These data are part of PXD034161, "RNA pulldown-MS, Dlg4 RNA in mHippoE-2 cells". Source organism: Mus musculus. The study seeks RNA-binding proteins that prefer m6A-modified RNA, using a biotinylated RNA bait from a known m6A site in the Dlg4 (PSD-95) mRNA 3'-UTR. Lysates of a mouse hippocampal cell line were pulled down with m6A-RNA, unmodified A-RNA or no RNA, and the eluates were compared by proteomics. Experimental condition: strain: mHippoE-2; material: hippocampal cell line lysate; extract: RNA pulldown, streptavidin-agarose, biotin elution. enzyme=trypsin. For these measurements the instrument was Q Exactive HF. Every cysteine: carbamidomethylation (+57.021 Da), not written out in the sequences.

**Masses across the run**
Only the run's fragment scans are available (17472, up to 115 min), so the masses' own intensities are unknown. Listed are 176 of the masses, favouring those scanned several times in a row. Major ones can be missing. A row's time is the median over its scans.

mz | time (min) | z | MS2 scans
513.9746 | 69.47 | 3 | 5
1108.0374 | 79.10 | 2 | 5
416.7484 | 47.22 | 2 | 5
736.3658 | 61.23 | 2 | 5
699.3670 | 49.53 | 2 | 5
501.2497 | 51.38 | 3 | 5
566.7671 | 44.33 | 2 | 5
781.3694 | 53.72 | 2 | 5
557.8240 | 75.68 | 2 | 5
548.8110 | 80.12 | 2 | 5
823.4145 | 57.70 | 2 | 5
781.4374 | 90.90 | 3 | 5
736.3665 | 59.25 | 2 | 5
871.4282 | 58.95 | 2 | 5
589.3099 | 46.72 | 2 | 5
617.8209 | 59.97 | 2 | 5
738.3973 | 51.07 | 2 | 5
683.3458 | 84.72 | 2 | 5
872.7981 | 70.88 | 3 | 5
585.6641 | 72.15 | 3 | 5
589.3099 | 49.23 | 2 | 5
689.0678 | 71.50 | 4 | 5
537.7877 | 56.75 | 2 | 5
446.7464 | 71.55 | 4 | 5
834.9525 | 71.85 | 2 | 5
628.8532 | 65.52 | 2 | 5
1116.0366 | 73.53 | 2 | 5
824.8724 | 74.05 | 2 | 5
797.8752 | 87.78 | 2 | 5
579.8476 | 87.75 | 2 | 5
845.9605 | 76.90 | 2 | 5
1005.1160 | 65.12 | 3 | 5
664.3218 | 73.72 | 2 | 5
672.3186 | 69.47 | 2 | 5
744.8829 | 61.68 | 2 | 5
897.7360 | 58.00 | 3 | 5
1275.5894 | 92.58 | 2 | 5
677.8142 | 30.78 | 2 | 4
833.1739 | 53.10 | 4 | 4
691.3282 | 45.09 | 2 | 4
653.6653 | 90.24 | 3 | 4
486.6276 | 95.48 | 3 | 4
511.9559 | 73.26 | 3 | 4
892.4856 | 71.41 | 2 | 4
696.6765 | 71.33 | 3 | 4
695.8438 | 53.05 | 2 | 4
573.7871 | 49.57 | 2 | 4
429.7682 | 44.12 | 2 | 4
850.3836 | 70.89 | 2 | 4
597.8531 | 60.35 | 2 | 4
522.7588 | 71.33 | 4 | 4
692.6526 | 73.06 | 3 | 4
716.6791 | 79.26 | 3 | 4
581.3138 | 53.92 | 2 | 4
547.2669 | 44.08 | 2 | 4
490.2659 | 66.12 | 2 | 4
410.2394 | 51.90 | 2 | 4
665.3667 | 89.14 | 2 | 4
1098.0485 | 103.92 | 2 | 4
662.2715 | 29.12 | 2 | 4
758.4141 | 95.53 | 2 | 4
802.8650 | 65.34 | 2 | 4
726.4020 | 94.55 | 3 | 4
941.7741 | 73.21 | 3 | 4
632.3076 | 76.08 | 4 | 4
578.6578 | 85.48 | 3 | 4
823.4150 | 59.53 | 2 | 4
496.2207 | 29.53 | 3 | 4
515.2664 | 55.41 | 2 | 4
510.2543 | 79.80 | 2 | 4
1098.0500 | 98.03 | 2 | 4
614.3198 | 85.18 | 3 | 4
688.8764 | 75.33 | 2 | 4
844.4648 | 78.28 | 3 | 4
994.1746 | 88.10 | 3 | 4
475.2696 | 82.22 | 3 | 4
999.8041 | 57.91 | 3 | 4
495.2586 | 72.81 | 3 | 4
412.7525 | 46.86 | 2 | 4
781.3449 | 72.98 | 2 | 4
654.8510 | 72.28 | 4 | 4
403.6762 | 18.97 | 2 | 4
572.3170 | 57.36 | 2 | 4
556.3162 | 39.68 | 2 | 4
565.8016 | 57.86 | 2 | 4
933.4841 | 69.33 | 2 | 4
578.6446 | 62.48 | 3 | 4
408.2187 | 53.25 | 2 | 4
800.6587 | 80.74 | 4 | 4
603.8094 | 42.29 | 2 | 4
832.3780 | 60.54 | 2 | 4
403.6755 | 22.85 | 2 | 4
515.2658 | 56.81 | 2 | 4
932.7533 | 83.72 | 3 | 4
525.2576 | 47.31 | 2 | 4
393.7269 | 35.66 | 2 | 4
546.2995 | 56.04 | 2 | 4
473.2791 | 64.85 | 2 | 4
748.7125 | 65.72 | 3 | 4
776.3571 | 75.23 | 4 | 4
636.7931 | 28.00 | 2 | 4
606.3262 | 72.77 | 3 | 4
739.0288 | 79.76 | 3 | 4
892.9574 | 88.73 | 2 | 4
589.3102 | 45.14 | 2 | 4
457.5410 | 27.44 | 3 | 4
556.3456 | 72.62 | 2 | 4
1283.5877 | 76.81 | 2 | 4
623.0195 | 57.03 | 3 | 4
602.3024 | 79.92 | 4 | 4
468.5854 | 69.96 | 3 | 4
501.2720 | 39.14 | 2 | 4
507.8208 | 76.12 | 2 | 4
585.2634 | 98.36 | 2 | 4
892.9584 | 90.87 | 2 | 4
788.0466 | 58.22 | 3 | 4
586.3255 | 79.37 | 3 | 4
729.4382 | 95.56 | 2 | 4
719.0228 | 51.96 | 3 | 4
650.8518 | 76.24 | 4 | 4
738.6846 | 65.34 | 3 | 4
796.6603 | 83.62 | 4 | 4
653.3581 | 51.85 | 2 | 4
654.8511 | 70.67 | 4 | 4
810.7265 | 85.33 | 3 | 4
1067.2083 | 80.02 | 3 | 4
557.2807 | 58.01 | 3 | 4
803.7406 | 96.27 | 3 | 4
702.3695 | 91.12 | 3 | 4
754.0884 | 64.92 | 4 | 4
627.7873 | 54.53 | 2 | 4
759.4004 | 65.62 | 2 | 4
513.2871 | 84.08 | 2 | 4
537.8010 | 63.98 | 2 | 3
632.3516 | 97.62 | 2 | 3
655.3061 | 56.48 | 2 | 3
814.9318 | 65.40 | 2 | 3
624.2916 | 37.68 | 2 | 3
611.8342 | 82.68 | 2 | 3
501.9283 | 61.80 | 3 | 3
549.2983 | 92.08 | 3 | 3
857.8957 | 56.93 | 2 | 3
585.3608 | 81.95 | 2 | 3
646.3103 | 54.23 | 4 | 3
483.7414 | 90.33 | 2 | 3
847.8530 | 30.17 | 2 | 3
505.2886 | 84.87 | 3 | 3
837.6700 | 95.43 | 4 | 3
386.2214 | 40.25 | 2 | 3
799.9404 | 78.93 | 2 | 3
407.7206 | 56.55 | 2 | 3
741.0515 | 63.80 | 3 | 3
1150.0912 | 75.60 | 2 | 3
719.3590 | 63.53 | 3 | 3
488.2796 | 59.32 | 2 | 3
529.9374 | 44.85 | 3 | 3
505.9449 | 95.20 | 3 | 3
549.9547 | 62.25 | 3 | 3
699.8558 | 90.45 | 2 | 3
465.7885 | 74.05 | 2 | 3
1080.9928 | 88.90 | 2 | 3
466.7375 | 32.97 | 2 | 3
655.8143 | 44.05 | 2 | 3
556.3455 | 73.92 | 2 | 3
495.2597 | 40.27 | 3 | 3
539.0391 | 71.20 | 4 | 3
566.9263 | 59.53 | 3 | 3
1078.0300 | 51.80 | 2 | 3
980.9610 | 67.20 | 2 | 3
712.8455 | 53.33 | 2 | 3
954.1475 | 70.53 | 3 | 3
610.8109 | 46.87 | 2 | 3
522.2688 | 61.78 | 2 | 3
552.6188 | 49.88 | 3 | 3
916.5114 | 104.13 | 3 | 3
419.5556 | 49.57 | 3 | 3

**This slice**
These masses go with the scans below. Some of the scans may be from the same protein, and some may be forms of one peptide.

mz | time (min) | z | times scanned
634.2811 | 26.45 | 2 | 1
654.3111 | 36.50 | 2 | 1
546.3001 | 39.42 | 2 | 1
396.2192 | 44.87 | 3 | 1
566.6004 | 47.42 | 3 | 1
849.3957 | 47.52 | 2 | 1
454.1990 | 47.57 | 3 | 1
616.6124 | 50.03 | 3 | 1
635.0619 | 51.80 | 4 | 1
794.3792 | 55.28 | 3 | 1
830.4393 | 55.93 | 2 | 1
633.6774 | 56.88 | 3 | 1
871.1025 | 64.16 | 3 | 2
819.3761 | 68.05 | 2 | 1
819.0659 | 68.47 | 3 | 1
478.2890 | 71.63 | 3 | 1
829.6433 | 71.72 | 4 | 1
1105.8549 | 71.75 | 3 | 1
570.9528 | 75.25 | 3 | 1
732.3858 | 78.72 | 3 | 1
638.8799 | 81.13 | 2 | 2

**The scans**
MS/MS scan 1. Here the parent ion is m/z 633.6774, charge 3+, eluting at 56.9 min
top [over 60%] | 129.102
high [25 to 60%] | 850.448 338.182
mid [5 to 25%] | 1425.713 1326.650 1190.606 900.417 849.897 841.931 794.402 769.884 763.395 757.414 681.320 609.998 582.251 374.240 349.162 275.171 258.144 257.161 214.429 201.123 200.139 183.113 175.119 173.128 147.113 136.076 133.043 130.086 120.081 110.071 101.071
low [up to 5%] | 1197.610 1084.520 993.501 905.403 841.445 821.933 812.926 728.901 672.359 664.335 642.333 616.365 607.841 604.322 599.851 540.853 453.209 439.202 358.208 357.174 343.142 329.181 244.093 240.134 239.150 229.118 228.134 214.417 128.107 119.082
First choice: AKGEGIEVLDRDIEVQK [almost certain]
Fragment assignments: Q immonium 101.071; b3-H2O++ 120.081; y1-H2O+ 129.102; y1-NH3+ 130.086; y1+ 147.113; b2-NH3+ 183.113; b2+ 200.139; b3-H2O+ 239.150; b3-NH3+ 240.134; internal GEG 244.093; b3+ 257.161; y2-NH3+ 258.144; y2+ 275.171; internal EVQ 357.174; y3+ 374.240; y10++ 607.841; y16+++ 609.998; y5+ 616.365; b12++ 642.333; y11++ 672.359; y12++ 728.901; y13++ 757.414; b14++ 763.395; b15++ 812.926; y14++ 821.933; y15-H2O++ 841.445; y15-NH3++ 841.931; y15++ 850.448

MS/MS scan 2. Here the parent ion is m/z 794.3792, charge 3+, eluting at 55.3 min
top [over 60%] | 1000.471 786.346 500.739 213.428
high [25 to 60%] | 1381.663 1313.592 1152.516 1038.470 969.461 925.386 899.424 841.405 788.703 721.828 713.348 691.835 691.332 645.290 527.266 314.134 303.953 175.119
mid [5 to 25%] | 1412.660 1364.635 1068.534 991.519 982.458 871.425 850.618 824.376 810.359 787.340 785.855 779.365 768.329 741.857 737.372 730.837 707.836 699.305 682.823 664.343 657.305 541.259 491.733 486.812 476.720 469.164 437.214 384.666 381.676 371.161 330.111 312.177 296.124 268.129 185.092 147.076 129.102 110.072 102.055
First choice: RPSDENSITPSEVQQWTNHR [almost certain]
Fragment assignments: E immonium 102.055; H immonium 110.072; y1+ 175.119; internal PS 185.092; internal PSE-H2O 296.124; y2+ 312.177; internal PSE 314.134; b7-H2O++ 384.666; y7-NH3++ 476.720; b9-H2O++ 491.733; b9++ 500.739; y4+ 527.266; internal PSEVQ 541.259; b12++ 657.305; y11-NH3++ 682.823; y11++ 691.332; y11++ iso1 691.835; b6+ 699.305; y5+ 713.348; y12++ 741.857; b7-H2O+ 768.329; b7+ 786.346; precursor-NH3+++ 788.703; y6-NH3+ 824.376; y6+ 841.405; a8+ 871.425; b8+ 899.424; y7+ 969.461; b9-H2O+ 982.458; b9+ 1000.471; y8+ 1068.534; b12+ 1313.592; y11-NH3+ 1364.635; y11+ 1381.663; b13+ 1412.660

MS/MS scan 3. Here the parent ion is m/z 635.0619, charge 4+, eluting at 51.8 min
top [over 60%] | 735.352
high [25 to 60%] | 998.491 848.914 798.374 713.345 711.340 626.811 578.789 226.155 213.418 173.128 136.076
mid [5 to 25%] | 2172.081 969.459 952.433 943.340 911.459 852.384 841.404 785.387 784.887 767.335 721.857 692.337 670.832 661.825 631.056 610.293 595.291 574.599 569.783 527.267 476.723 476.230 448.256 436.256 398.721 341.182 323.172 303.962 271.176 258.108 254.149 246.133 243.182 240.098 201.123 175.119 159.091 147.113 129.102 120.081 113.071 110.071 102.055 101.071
Relative to scan 2, the neutral mass is about 156.10 Da heavier. Recurring here: scan 2's y1+, y4+, y5+, y6+ and y7+. Shifted by that mass, divided by the ion's charge: scan 2's b9++ to 578.789 (b10++ here), b12++ to 735.352 (b13++ here).
First choice: RRPSDENSITPSEVQQWTNHR [highly likely]
Fragment assignments: Q immonium 101.071; E immonium 102.055; H immonium 110.071; W immonium 159.091; y1+ 175.119; y7-H2O++ 476.230; y7-NH3++ 476.723; y4+ 527.267; b10-H2O++ 569.783; b10++ 578.789; b5-NH3+ 595.291; b12-H2O++ 661.825; b12++ 670.832; y5+ 713.345; b13++ 735.352; b14++ 784.887; y6+ 841.404; b15++ 848.914; y7-NH3+ 952.433; y7+ 969.459

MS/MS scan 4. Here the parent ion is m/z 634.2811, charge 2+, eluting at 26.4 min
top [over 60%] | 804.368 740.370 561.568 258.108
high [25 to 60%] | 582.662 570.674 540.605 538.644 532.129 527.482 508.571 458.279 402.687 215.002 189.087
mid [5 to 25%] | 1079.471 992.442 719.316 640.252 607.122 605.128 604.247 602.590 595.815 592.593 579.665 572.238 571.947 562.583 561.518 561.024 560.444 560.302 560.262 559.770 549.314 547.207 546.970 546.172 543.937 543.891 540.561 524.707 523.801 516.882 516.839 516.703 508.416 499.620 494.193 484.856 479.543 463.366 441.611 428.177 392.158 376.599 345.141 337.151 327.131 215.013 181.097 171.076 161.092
First choice: STSSTPGM[Oxidation]GSPSR [highly likely]
Fragment assignments: a2+ 161.092; b2-H2O+ 171.076; b2+ 189.087; b3-H2O+ 258.108; b4-H2O+ 345.141; y8++ 402.687; y8-CH4SO+ 740.370; y8+ 804.368; y10+ 992.442; y11+ 1079.471

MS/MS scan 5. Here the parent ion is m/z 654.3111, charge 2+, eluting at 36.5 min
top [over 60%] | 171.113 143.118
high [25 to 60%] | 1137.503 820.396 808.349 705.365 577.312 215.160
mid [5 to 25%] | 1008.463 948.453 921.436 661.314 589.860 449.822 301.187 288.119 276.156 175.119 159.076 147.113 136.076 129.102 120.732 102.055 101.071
First choice: AVESLM[Oxidation]AANEEK [almost certain]
Fragment assignments: E immonium 102.055; y1-H2O+ 129.102; a2+ 143.118; y1+ 147.113; b2+ 171.113; y2+ 276.156; y6+ 661.314; y7+ 808.349; y8+ 921.436; y9+ 1008.463; y10+ 1137.503

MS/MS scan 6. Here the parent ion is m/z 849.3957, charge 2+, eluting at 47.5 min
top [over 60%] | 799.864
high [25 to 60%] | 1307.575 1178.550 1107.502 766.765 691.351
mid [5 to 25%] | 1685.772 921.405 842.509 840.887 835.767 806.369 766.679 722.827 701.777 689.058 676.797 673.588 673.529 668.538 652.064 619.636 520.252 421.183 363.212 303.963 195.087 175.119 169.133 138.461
First choice: VPGHEASVDDNPFGTR [almost certain]
Fragment assignments: a2+ 169.133; y1+ 175.119; internal GH 195.087; internal PGHE 421.183; b5+ 520.252; y6+ 691.351; y13++ 722.827; y15++ 799.864; y7+ 806.369; precursor-NH3++ 840.887; y8+ 921.405; y10+ 1107.502; y11+ 1178.550; y12+ 1307.575

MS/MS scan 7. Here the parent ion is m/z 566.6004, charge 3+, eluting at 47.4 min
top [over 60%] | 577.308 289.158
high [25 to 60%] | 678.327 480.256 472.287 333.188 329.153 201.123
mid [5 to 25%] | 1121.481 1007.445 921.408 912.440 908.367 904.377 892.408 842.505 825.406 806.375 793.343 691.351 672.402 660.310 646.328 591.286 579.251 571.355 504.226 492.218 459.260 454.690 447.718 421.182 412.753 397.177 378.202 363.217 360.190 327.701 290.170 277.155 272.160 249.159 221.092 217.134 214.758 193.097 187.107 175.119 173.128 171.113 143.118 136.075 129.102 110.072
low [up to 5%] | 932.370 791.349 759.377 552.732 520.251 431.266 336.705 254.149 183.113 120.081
Same neutral mass as scan 6, in a different charge state and at about the same time. Shared peaks include that scan's b5+, y1+, y6+, y7+ and y8+.
First choice: VPGHEASVDDNPFGTR [almost certain]
Fragment assignments: H immonium 110.072; F immonium 120.081; y1+ 175.119; internal SV 187.107; b3+ 254.149; y5++ 289.158; y3+ 333.188; internal PGHE 421.182; y4+ 480.256; internal PGHEA 492.218; b10++ 504.226; b5+ 520.251; b11-NH3++ 552.732; y5+ 577.308; internal PGHEAS 579.251; b6+ 591.286; b7-H2O+ 660.310; b7+ 678.327; y6+ 691.351; b8-H2O+ 759.377; y15-NH3++ 791.349; y7+ 806.375; b9+ 892.408; y8-NH3+ 904.377; y8+ 921.408; b10+ 1007.445; b11+ 1121.481

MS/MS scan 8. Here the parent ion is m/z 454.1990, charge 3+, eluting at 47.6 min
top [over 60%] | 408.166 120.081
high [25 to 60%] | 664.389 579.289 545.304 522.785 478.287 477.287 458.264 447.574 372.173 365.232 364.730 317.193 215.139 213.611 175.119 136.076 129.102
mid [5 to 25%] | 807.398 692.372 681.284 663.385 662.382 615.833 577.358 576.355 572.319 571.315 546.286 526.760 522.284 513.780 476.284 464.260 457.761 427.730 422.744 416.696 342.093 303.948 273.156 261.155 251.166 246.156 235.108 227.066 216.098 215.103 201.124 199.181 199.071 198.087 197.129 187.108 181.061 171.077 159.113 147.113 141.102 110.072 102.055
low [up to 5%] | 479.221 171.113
First choice: EDDM[Oxidation]FKDFAAR [almost certain]
Fragment assignments: a1+ 102.055; F immonium 120.081; y1+ 175.119; b2-H2O+ 227.066; y2+ 246.156; y3+ 317.193; b3-H2O+ 342.093; y7++ 427.730; y4+ 464.260; y5+ 579.289

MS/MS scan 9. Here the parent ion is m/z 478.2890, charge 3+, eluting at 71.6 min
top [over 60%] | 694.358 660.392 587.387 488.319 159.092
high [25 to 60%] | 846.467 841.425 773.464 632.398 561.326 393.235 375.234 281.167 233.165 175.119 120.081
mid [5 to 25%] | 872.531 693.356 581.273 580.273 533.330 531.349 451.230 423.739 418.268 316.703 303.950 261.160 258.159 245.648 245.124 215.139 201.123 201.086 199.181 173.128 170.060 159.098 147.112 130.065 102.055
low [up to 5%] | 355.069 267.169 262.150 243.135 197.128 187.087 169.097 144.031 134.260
First choice: RHVPAVWVLLSR [almost certain]
Fragment assignments: W immonium 159.092; internal PA 169.097; internal LS-CO 173.128; y1+ 175.119; internal VP 197.128; internal LS 201.123; y2-NH3+ 245.124; b4++ 245.648; y2+ 262.150; b5++ 281.167; y3+ 375.234; b3+ 393.235; b7++ 423.739; y4+ 488.319; a5+ 533.330; b5+ 561.326; y5+ 587.387; a6+ 632.398; b6+ 660.392; y6+ 773.464; b7+ 846.467; y7+ 872.531

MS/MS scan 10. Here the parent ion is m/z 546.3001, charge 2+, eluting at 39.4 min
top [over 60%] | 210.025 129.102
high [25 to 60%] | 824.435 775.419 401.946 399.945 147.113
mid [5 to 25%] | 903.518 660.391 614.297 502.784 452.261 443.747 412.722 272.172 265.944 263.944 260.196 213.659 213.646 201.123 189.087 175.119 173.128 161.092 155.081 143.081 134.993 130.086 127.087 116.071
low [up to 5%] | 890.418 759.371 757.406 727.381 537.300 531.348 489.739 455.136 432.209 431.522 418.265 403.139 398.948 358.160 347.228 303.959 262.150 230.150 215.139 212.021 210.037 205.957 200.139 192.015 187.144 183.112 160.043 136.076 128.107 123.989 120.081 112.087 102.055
First choice: STKDELASLK [almost certain]
Fragment assignments: E immonium 102.055; y1-H2O+ 129.102; y1-NH3+ 130.086; y1+ 147.113; a2+ 161.092; b2+ 189.087; y2+ 260.196; y3+ 347.228; internal DEL 358.160; y4+ 418.265; b4+ 432.209; y8-NH3++ 443.747; y8++ 452.261; y9++ 502.784; y5+ 531.348; precursor-H2O++ 537.300; y6+ 660.391; y7-H2O+ 757.406; y7+ 775.419; y8+ 903.518

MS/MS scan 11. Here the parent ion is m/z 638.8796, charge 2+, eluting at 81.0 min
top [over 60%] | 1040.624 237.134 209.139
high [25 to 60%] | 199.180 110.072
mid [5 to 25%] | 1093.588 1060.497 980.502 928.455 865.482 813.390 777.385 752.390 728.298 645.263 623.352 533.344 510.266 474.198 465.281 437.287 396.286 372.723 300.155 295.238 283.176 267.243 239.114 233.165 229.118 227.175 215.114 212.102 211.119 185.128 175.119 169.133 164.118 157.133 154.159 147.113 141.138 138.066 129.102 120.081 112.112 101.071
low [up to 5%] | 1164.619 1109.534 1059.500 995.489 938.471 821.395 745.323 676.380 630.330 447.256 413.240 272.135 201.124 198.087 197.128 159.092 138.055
First choice: HVPAVWVLLSR [about even]
Fragment assignments: H immonium 110.072; W immonium 159.092; y1+ 175.119; a2+ 209.139; b2+ 237.134; y9+ 1040.624
Probable co-eluting peptide: LALDIEIATYR/2 at m/z 639.36, with b2+ 185.128; b4+ 413.240; y4+ 510.266; y5+ 623.352; y6+ 752.390; y7+ 865.482; y8+ 980.502; y9+ 1093.588; y10+ 1164.619

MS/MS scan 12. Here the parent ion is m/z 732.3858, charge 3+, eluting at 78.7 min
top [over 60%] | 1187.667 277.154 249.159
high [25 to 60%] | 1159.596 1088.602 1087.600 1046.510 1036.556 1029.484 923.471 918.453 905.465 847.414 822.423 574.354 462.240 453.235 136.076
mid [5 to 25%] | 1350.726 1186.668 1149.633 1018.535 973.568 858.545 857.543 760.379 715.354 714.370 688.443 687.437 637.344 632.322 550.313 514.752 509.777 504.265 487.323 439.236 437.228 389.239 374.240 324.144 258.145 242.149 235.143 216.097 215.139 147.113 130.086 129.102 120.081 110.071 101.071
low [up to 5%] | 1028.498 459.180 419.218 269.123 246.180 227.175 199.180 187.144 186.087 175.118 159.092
First choice: HWIISGQTLLQASQQDLEK [almost certain]
Fragment assignments: Q immonium 101.071; H immonium 110.071; y1-H2O+ 129.102; y1-NH3+ 130.086; y1+ 147.113; W immonium 159.092; internal GQ 186.087; internal TL-CO 187.144; internal II-CO 199.180; internal TL 215.139; internal SQ 216.097; internal II 227.175; internal LQ 242.149; y2-H2O+ 258.145; b2+ 324.144; y3+ 389.239; b3-H2O+ 419.218; b3+ 437.228; b8-H2O++ 453.235; internal SQQD 459.180; b8++ 462.240; y4+ 504.265; b9-H2O++ 509.777; y9-H2O++ 514.752; b4+ 550.313; y5+ 632.322; b5+ 637.344; y6+ 760.379; b7+ 822.423; y7+ 847.414; b8-H2O+ 905.465; y8+ 918.453; b8+ 923.471; b9-H2O+ 1018.535; y9-H2O+ 1028.498; y9-NH3+ 1029.484; b9+ 1036.556; y9+ 1046.510; b10+ 1149.633; y10+ 1159.596

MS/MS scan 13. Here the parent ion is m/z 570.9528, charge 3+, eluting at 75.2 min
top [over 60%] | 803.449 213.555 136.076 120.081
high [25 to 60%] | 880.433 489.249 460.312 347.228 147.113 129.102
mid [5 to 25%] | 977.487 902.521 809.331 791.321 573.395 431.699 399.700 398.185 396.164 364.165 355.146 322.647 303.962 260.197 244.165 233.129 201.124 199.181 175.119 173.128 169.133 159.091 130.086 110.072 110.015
First choice: M[Oxidation]LHYM[Oxidation]TVDDLLSLK [almost certain]
Fragment assignments: H immonium 110.072; y1-H2O+ 129.102; y1-NH3+ 130.086; Y immonium 136.076; y1+ 147.113; internal TV-CO 173.128; internal TV 201.124; a2+ 233.129; y2+ 260.197; y3+ 347.228; b6-H2O++ 396.164; b3+ 398.185; y4+ 460.312; y5+ 573.395; b6-H2O+ 791.321; y7+ 803.449; b6+ 809.331; y8+ 902.521

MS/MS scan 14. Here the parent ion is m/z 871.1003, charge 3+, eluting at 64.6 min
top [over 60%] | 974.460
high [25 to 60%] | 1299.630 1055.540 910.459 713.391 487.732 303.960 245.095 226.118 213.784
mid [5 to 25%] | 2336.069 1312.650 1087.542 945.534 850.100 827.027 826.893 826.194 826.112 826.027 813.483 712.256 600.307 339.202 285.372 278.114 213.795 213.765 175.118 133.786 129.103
First choice: RAGSVELPASSPM[Oxidation]PQLPPDTLEM[Oxidation]R [highly likely]
Fragment assignments: y1+ 175.118; internal PQ 226.118; internal PM[Oxidation] 245.095; internal PQL 339.202; y8++ 487.732; b6+ 600.307; b7+ 713.391; y8-CH4SO+ 910.459; y8+ 974.460; b11+ 1055.540; y9+ 1087.542; b13+ 1299.630; y11+ 1312.650

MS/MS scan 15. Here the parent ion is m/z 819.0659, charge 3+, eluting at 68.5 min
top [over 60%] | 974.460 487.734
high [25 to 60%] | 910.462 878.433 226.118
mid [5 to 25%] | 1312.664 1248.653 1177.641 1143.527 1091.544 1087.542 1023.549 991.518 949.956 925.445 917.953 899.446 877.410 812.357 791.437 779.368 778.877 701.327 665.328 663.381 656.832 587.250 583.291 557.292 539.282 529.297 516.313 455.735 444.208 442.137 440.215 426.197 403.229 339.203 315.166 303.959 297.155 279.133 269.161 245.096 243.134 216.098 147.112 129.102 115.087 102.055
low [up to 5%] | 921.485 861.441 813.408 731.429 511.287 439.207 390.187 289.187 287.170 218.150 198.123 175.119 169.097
Relative to scan 14, the neutral mass is about 156.10 Da lighter. The peaks in common include scan 14's y1+, y8+, y8++, y9+ and y11+. Shifted by that mass: that scan's b6+ to 444.208 (b5+ here), b7+ to 557.292 (b6+ here), b11+ to 899.446 (b10+ here), b13+ to 1143.527 (b12+ here).
First choice: AGSVELPASSPM[Oxidation]PQLPPDTLEM[Oxidation]R [almost certain]
Fragment assignments: E immonium 102.055; internal PA 169.097; y1+ 175.119; internal PQ-CO 198.123; b3+ 216.098; internal PQ 226.118; internal EL 243.134; internal PM[Oxidation] 245.096; a4+ 287.170; b4-H2O+ 297.155; b4+ 315.166; internal PQL 339.203; b5-H2O+ 426.197; y7++ 439.207; internal PASSP 440.215; b5+ 444.208; y8-CH4SO++ 455.735; y8++ 487.734; a6+ 529.297; b6-H2O+ 539.282; b6+ 557.292; internal PM[Oxidation]PQL 583.291; internal PASSPM[Oxidation] 587.250; y11++ 656.832; y5+ 665.328; y13++ 778.877; y7-CH4SO+ 813.408; y7+ 877.410; b10+ 899.446; y8-CH4SO+ 910.462; y17-CH4SO++ 917.953; y17++ 949.956; y8+ 974.460; y9-CH4SO+ 1023.549; y9+ 1087.542; b12+ 1143.527; y11-CH4SO+ 1248.653; y11+ 1312.664

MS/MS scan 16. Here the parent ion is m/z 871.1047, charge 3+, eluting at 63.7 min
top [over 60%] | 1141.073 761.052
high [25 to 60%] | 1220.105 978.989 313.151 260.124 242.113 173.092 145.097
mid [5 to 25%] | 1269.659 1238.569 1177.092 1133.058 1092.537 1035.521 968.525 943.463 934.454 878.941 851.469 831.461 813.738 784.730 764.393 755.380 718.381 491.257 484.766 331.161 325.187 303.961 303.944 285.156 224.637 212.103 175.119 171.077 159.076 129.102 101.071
First choice: TASAPNLAETEKETAEHLNLAGTSR [almost certain]
Fragment assignments: a2+ 145.097; internal AS 159.076; b2+ 173.092; y1+ 175.119; internal PN 212.103; b3-H2O+ 242.113; b3+ 260.124; b4-H2O+ 313.151; internal PNL 325.187; b4+ 331.161; y9++ 484.766; y5+ 491.257; y7+ 718.381; y14-NH3++ 755.380; y22+++ 784.730; y23+++ 813.738; y8+ 831.461; y16++ 878.941; y17-H2O++ 934.454; y17++ 943.463; y9+ 968.525; y18++ 978.989; y19++ 1035.521; y20++ 1092.537; y21++ 1141.073; y23++ 1220.105; y12+ 1269.659

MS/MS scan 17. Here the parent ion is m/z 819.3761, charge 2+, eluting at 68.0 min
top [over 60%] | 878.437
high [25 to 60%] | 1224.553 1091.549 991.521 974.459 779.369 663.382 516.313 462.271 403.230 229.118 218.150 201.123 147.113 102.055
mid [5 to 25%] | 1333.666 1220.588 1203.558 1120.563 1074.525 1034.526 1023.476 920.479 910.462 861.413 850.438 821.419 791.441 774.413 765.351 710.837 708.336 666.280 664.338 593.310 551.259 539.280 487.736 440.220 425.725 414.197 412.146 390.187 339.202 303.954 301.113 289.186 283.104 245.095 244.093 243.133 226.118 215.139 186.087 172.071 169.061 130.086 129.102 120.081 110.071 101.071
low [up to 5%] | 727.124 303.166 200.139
First choice: DLGQSNSDLDMPFAK [almost certain]
Fragment assignments: Q immonium 101.071; F immonium 120.081; y1-H2O+ 129.102; y1-NH3+ 130.086; y1+ 147.113; y2-H2O+ 200.139; a2+ 201.123; y2+ 218.150; b2+ 229.118; b4+ 414.197; y4+ 462.271; y5+ 593.310; y6+ 708.336; y7+ 821.419; y9+ 1023.476; y11+ 1224.553

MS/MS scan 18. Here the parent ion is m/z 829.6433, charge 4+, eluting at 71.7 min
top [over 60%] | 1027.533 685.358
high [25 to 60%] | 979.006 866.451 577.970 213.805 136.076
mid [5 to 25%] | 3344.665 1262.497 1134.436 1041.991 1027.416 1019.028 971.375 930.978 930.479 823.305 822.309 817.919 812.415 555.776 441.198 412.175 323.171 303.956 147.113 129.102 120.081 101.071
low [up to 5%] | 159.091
First choice: DPLDPSECGYQPPGAPPGLGSIPSPSCGPRPR [highly likely]
Fragment assignments: Q immonium 101.071; Y immonium 136.076; internal QPP 323.171; b4+ 441.198; y10++ 555.776; y17+++ 577.970; y21+++ 685.358; y16++ 817.919; y17++ 866.451; y19++ 930.479; y19++ iso1 930.978; b9+ 971.375; y20++ 979.006; y21++ 1027.533; b10+ 1134.436; b11+ 1262.497

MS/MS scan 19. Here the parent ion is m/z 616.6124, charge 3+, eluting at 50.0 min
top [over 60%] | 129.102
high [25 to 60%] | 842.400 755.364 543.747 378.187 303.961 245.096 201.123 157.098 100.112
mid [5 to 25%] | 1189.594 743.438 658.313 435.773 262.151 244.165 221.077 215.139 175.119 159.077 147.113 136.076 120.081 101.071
First choice: GSQGTSPFPM[Oxidation]SPPSPDSR [highly likely]
Fragment assignments: Q immonium 101.071; F immonium 120.081; y1+ 175.119; y2+ 262.151; y7++ 378.187; y10++ 543.747; y6+ 658.313; y7+ 755.364; y8+ 842.400

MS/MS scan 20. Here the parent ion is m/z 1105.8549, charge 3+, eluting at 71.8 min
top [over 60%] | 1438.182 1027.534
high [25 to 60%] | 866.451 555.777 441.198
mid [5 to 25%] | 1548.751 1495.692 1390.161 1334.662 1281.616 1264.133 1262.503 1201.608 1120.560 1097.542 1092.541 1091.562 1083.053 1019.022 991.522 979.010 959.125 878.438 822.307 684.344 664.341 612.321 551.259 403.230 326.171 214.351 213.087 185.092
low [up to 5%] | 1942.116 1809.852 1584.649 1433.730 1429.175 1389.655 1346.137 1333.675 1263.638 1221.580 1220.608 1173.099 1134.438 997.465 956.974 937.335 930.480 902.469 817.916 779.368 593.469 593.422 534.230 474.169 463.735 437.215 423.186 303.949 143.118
Same neutral mass as scan 18, in a different charge state and at about the same time. Shared peaks include that scan's b10+, b11+, y10++, y16++, y17++, y19++, y20++ and y21++.
First choice: DPLDPSECGYQPPGAPPGLGSIPSPSCGPRPR [almost certain]
Fragment assignments: a2+ 185.092; b2+ 213.087; b3+ 326.171; b4-H2O+ 423.186; b4+ 441.198; y8++ 463.735; y10++ 555.777; y11++ 612.321; y13++ 684.344; y16++ 817.916; y17++ 866.451; y19++ 930.480; y20++ 979.010; y29+++ 997.465; y21-NH3++ 1019.022; y21++ 1027.534; y22-NH3++ 1083.053; y22++ 1091.562; y10-H2O+ 1092.541; b10+ 1134.438; y23++ 1173.099; y24++ 1201.608; b11+ 1262.503; y25++ 1281.616; y26++ 1346.137; y27++ 1389.655; y27++ iso1 1390.161; y28-H2O++ 1429.175; y28++ 1438.182; y29++ 1495.692; b15+ 1584.649

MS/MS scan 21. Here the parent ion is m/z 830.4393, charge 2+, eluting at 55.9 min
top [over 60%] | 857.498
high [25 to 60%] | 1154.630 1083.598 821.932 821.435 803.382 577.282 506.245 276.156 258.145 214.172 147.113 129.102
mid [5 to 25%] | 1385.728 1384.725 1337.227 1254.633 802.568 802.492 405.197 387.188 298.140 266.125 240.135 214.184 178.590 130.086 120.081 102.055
First choice: SGKRTASAPNLAETEK [more likely than not] / SGKRTASAPNLATEEK [less likely]
Fragment assignments under the best match: E immonium 102.055; y1-H2O+ 129.102; y1-NH3+ 130.086; y1+ 147.113; y2-H2O+ 258.145; y2+ 276.156; y4+ 506.245; y5+ 577.282; precursor-H2O++ 821.435; precursor-NH3++ 821.932; b11+ 1083.598; b12+ 1154.630; b14+ 1384.725; b14+ iso1 1385.728

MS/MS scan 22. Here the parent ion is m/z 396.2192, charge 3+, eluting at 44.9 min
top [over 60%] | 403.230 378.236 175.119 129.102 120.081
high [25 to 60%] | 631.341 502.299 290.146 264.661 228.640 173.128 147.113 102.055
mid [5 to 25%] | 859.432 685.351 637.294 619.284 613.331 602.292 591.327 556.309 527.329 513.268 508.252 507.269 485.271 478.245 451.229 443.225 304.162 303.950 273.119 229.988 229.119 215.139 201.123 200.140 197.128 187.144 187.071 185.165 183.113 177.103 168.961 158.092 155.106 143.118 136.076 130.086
First choice: AKGEGIEVLDR [almost certain]
Fragment assignments: E immonium 102.055; b3-H2O++ 120.081; y1-NH3+ 158.092; y1+ 175.119; b2-NH3+ 183.113; internal GE 187.071; b2+ 200.140; internal EV-CO 201.123; internal EV 229.119; y2-NH3+ 273.119; y2+ 290.146; y3+ 403.230; b5+ 443.225; y4-NH3+ 485.271; y4+ 502.299; b6+ 556.309; y5-H2O+ 613.331; y5+ 631.341; b7+ 685.351

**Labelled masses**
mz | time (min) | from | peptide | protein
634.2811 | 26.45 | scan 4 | STSSTPGM[Oxidation]GSPSR | Ppfibp1
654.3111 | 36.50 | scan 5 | AVESLM[Oxidation]AANEEK | Ppfibp1
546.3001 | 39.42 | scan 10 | STKDELASLK | Ppfibp1
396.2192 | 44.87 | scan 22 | AKGEGIEVLDR | Ppfibp1
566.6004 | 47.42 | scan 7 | VPGHEASVDDNPFGTR | Ppfibp1
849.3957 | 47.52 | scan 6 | VPGHEASVDDNPFGTR | Ppfibp1
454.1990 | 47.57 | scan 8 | EDDM[Oxidation]FKDFAAR | Ppfibp1
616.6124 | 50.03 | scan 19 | GSQGTSPFPM[Oxidation]SPPSPDSR | Ppfibp1
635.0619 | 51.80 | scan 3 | RRPSDENSITPSEVQQWTNHR | Ppfibp1
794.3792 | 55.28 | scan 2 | RPSDENSITPSEVQQWTNHR | Ppfibp1
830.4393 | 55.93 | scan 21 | SGKRTASAPNLAETEK (uncertain) | Ppfibp1, if the peptide is right
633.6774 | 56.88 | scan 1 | AKGEGIEVLDRDIEVQK | Ppfibp1
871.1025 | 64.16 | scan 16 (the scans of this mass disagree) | TASAPNLAETEKETAEHLNLAGTSR | Ppfibp1
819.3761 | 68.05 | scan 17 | DLGQSNSDLDMPFAK | Ppfibp1
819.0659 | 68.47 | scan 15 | AGSVELPASSPM[Oxidation]PQLPPDTLEM[Oxidation]R | Rpp25l
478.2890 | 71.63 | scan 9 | RHVPAVWVLLSR | Rpp25l
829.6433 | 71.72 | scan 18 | DPLDPSECGYQPPGAPPGLGSIPSPSCGPRPR | Rpp25l
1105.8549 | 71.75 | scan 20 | DPLDPSECGYQPPGAPPGLGSIPSPSCGPRPR | Rpp25l
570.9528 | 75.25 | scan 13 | M[Oxidation]LHYM[Oxidation]TVDDLLSLK | Ppfibp1
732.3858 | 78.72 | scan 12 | HWIISGQTLLQASQQDLEK | Ppfibp1
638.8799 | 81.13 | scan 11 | HVPAVWVLLSR (uncertain) | Rpp25l, if the peptide is right

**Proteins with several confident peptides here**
- Scans 1, 2, 3, 4, 5, 6, 7, 8, 10, 12, 13, 16, 17, 19 and 22: 14 peptides of Liprin-beta-1 (Ppfibp1, Q8C8U0). These scans cover residues 230-239, 260-276, 280-291, 346-358, 464-479, 498-522, 525-542, 591-605, 629-647, 708-721, 750-770 and 946-956 of its 969 residues. Scan 21 may belong here too.
- Scans 9, 14, 15, 18 and 20: 4 peptides of Ribonuclease P protein subunit p25-like protein (Rpp25l, Q99JH1). These scans cover residues 6-29 and 112-155 of its 163 residues. Scan 11 may belong here too.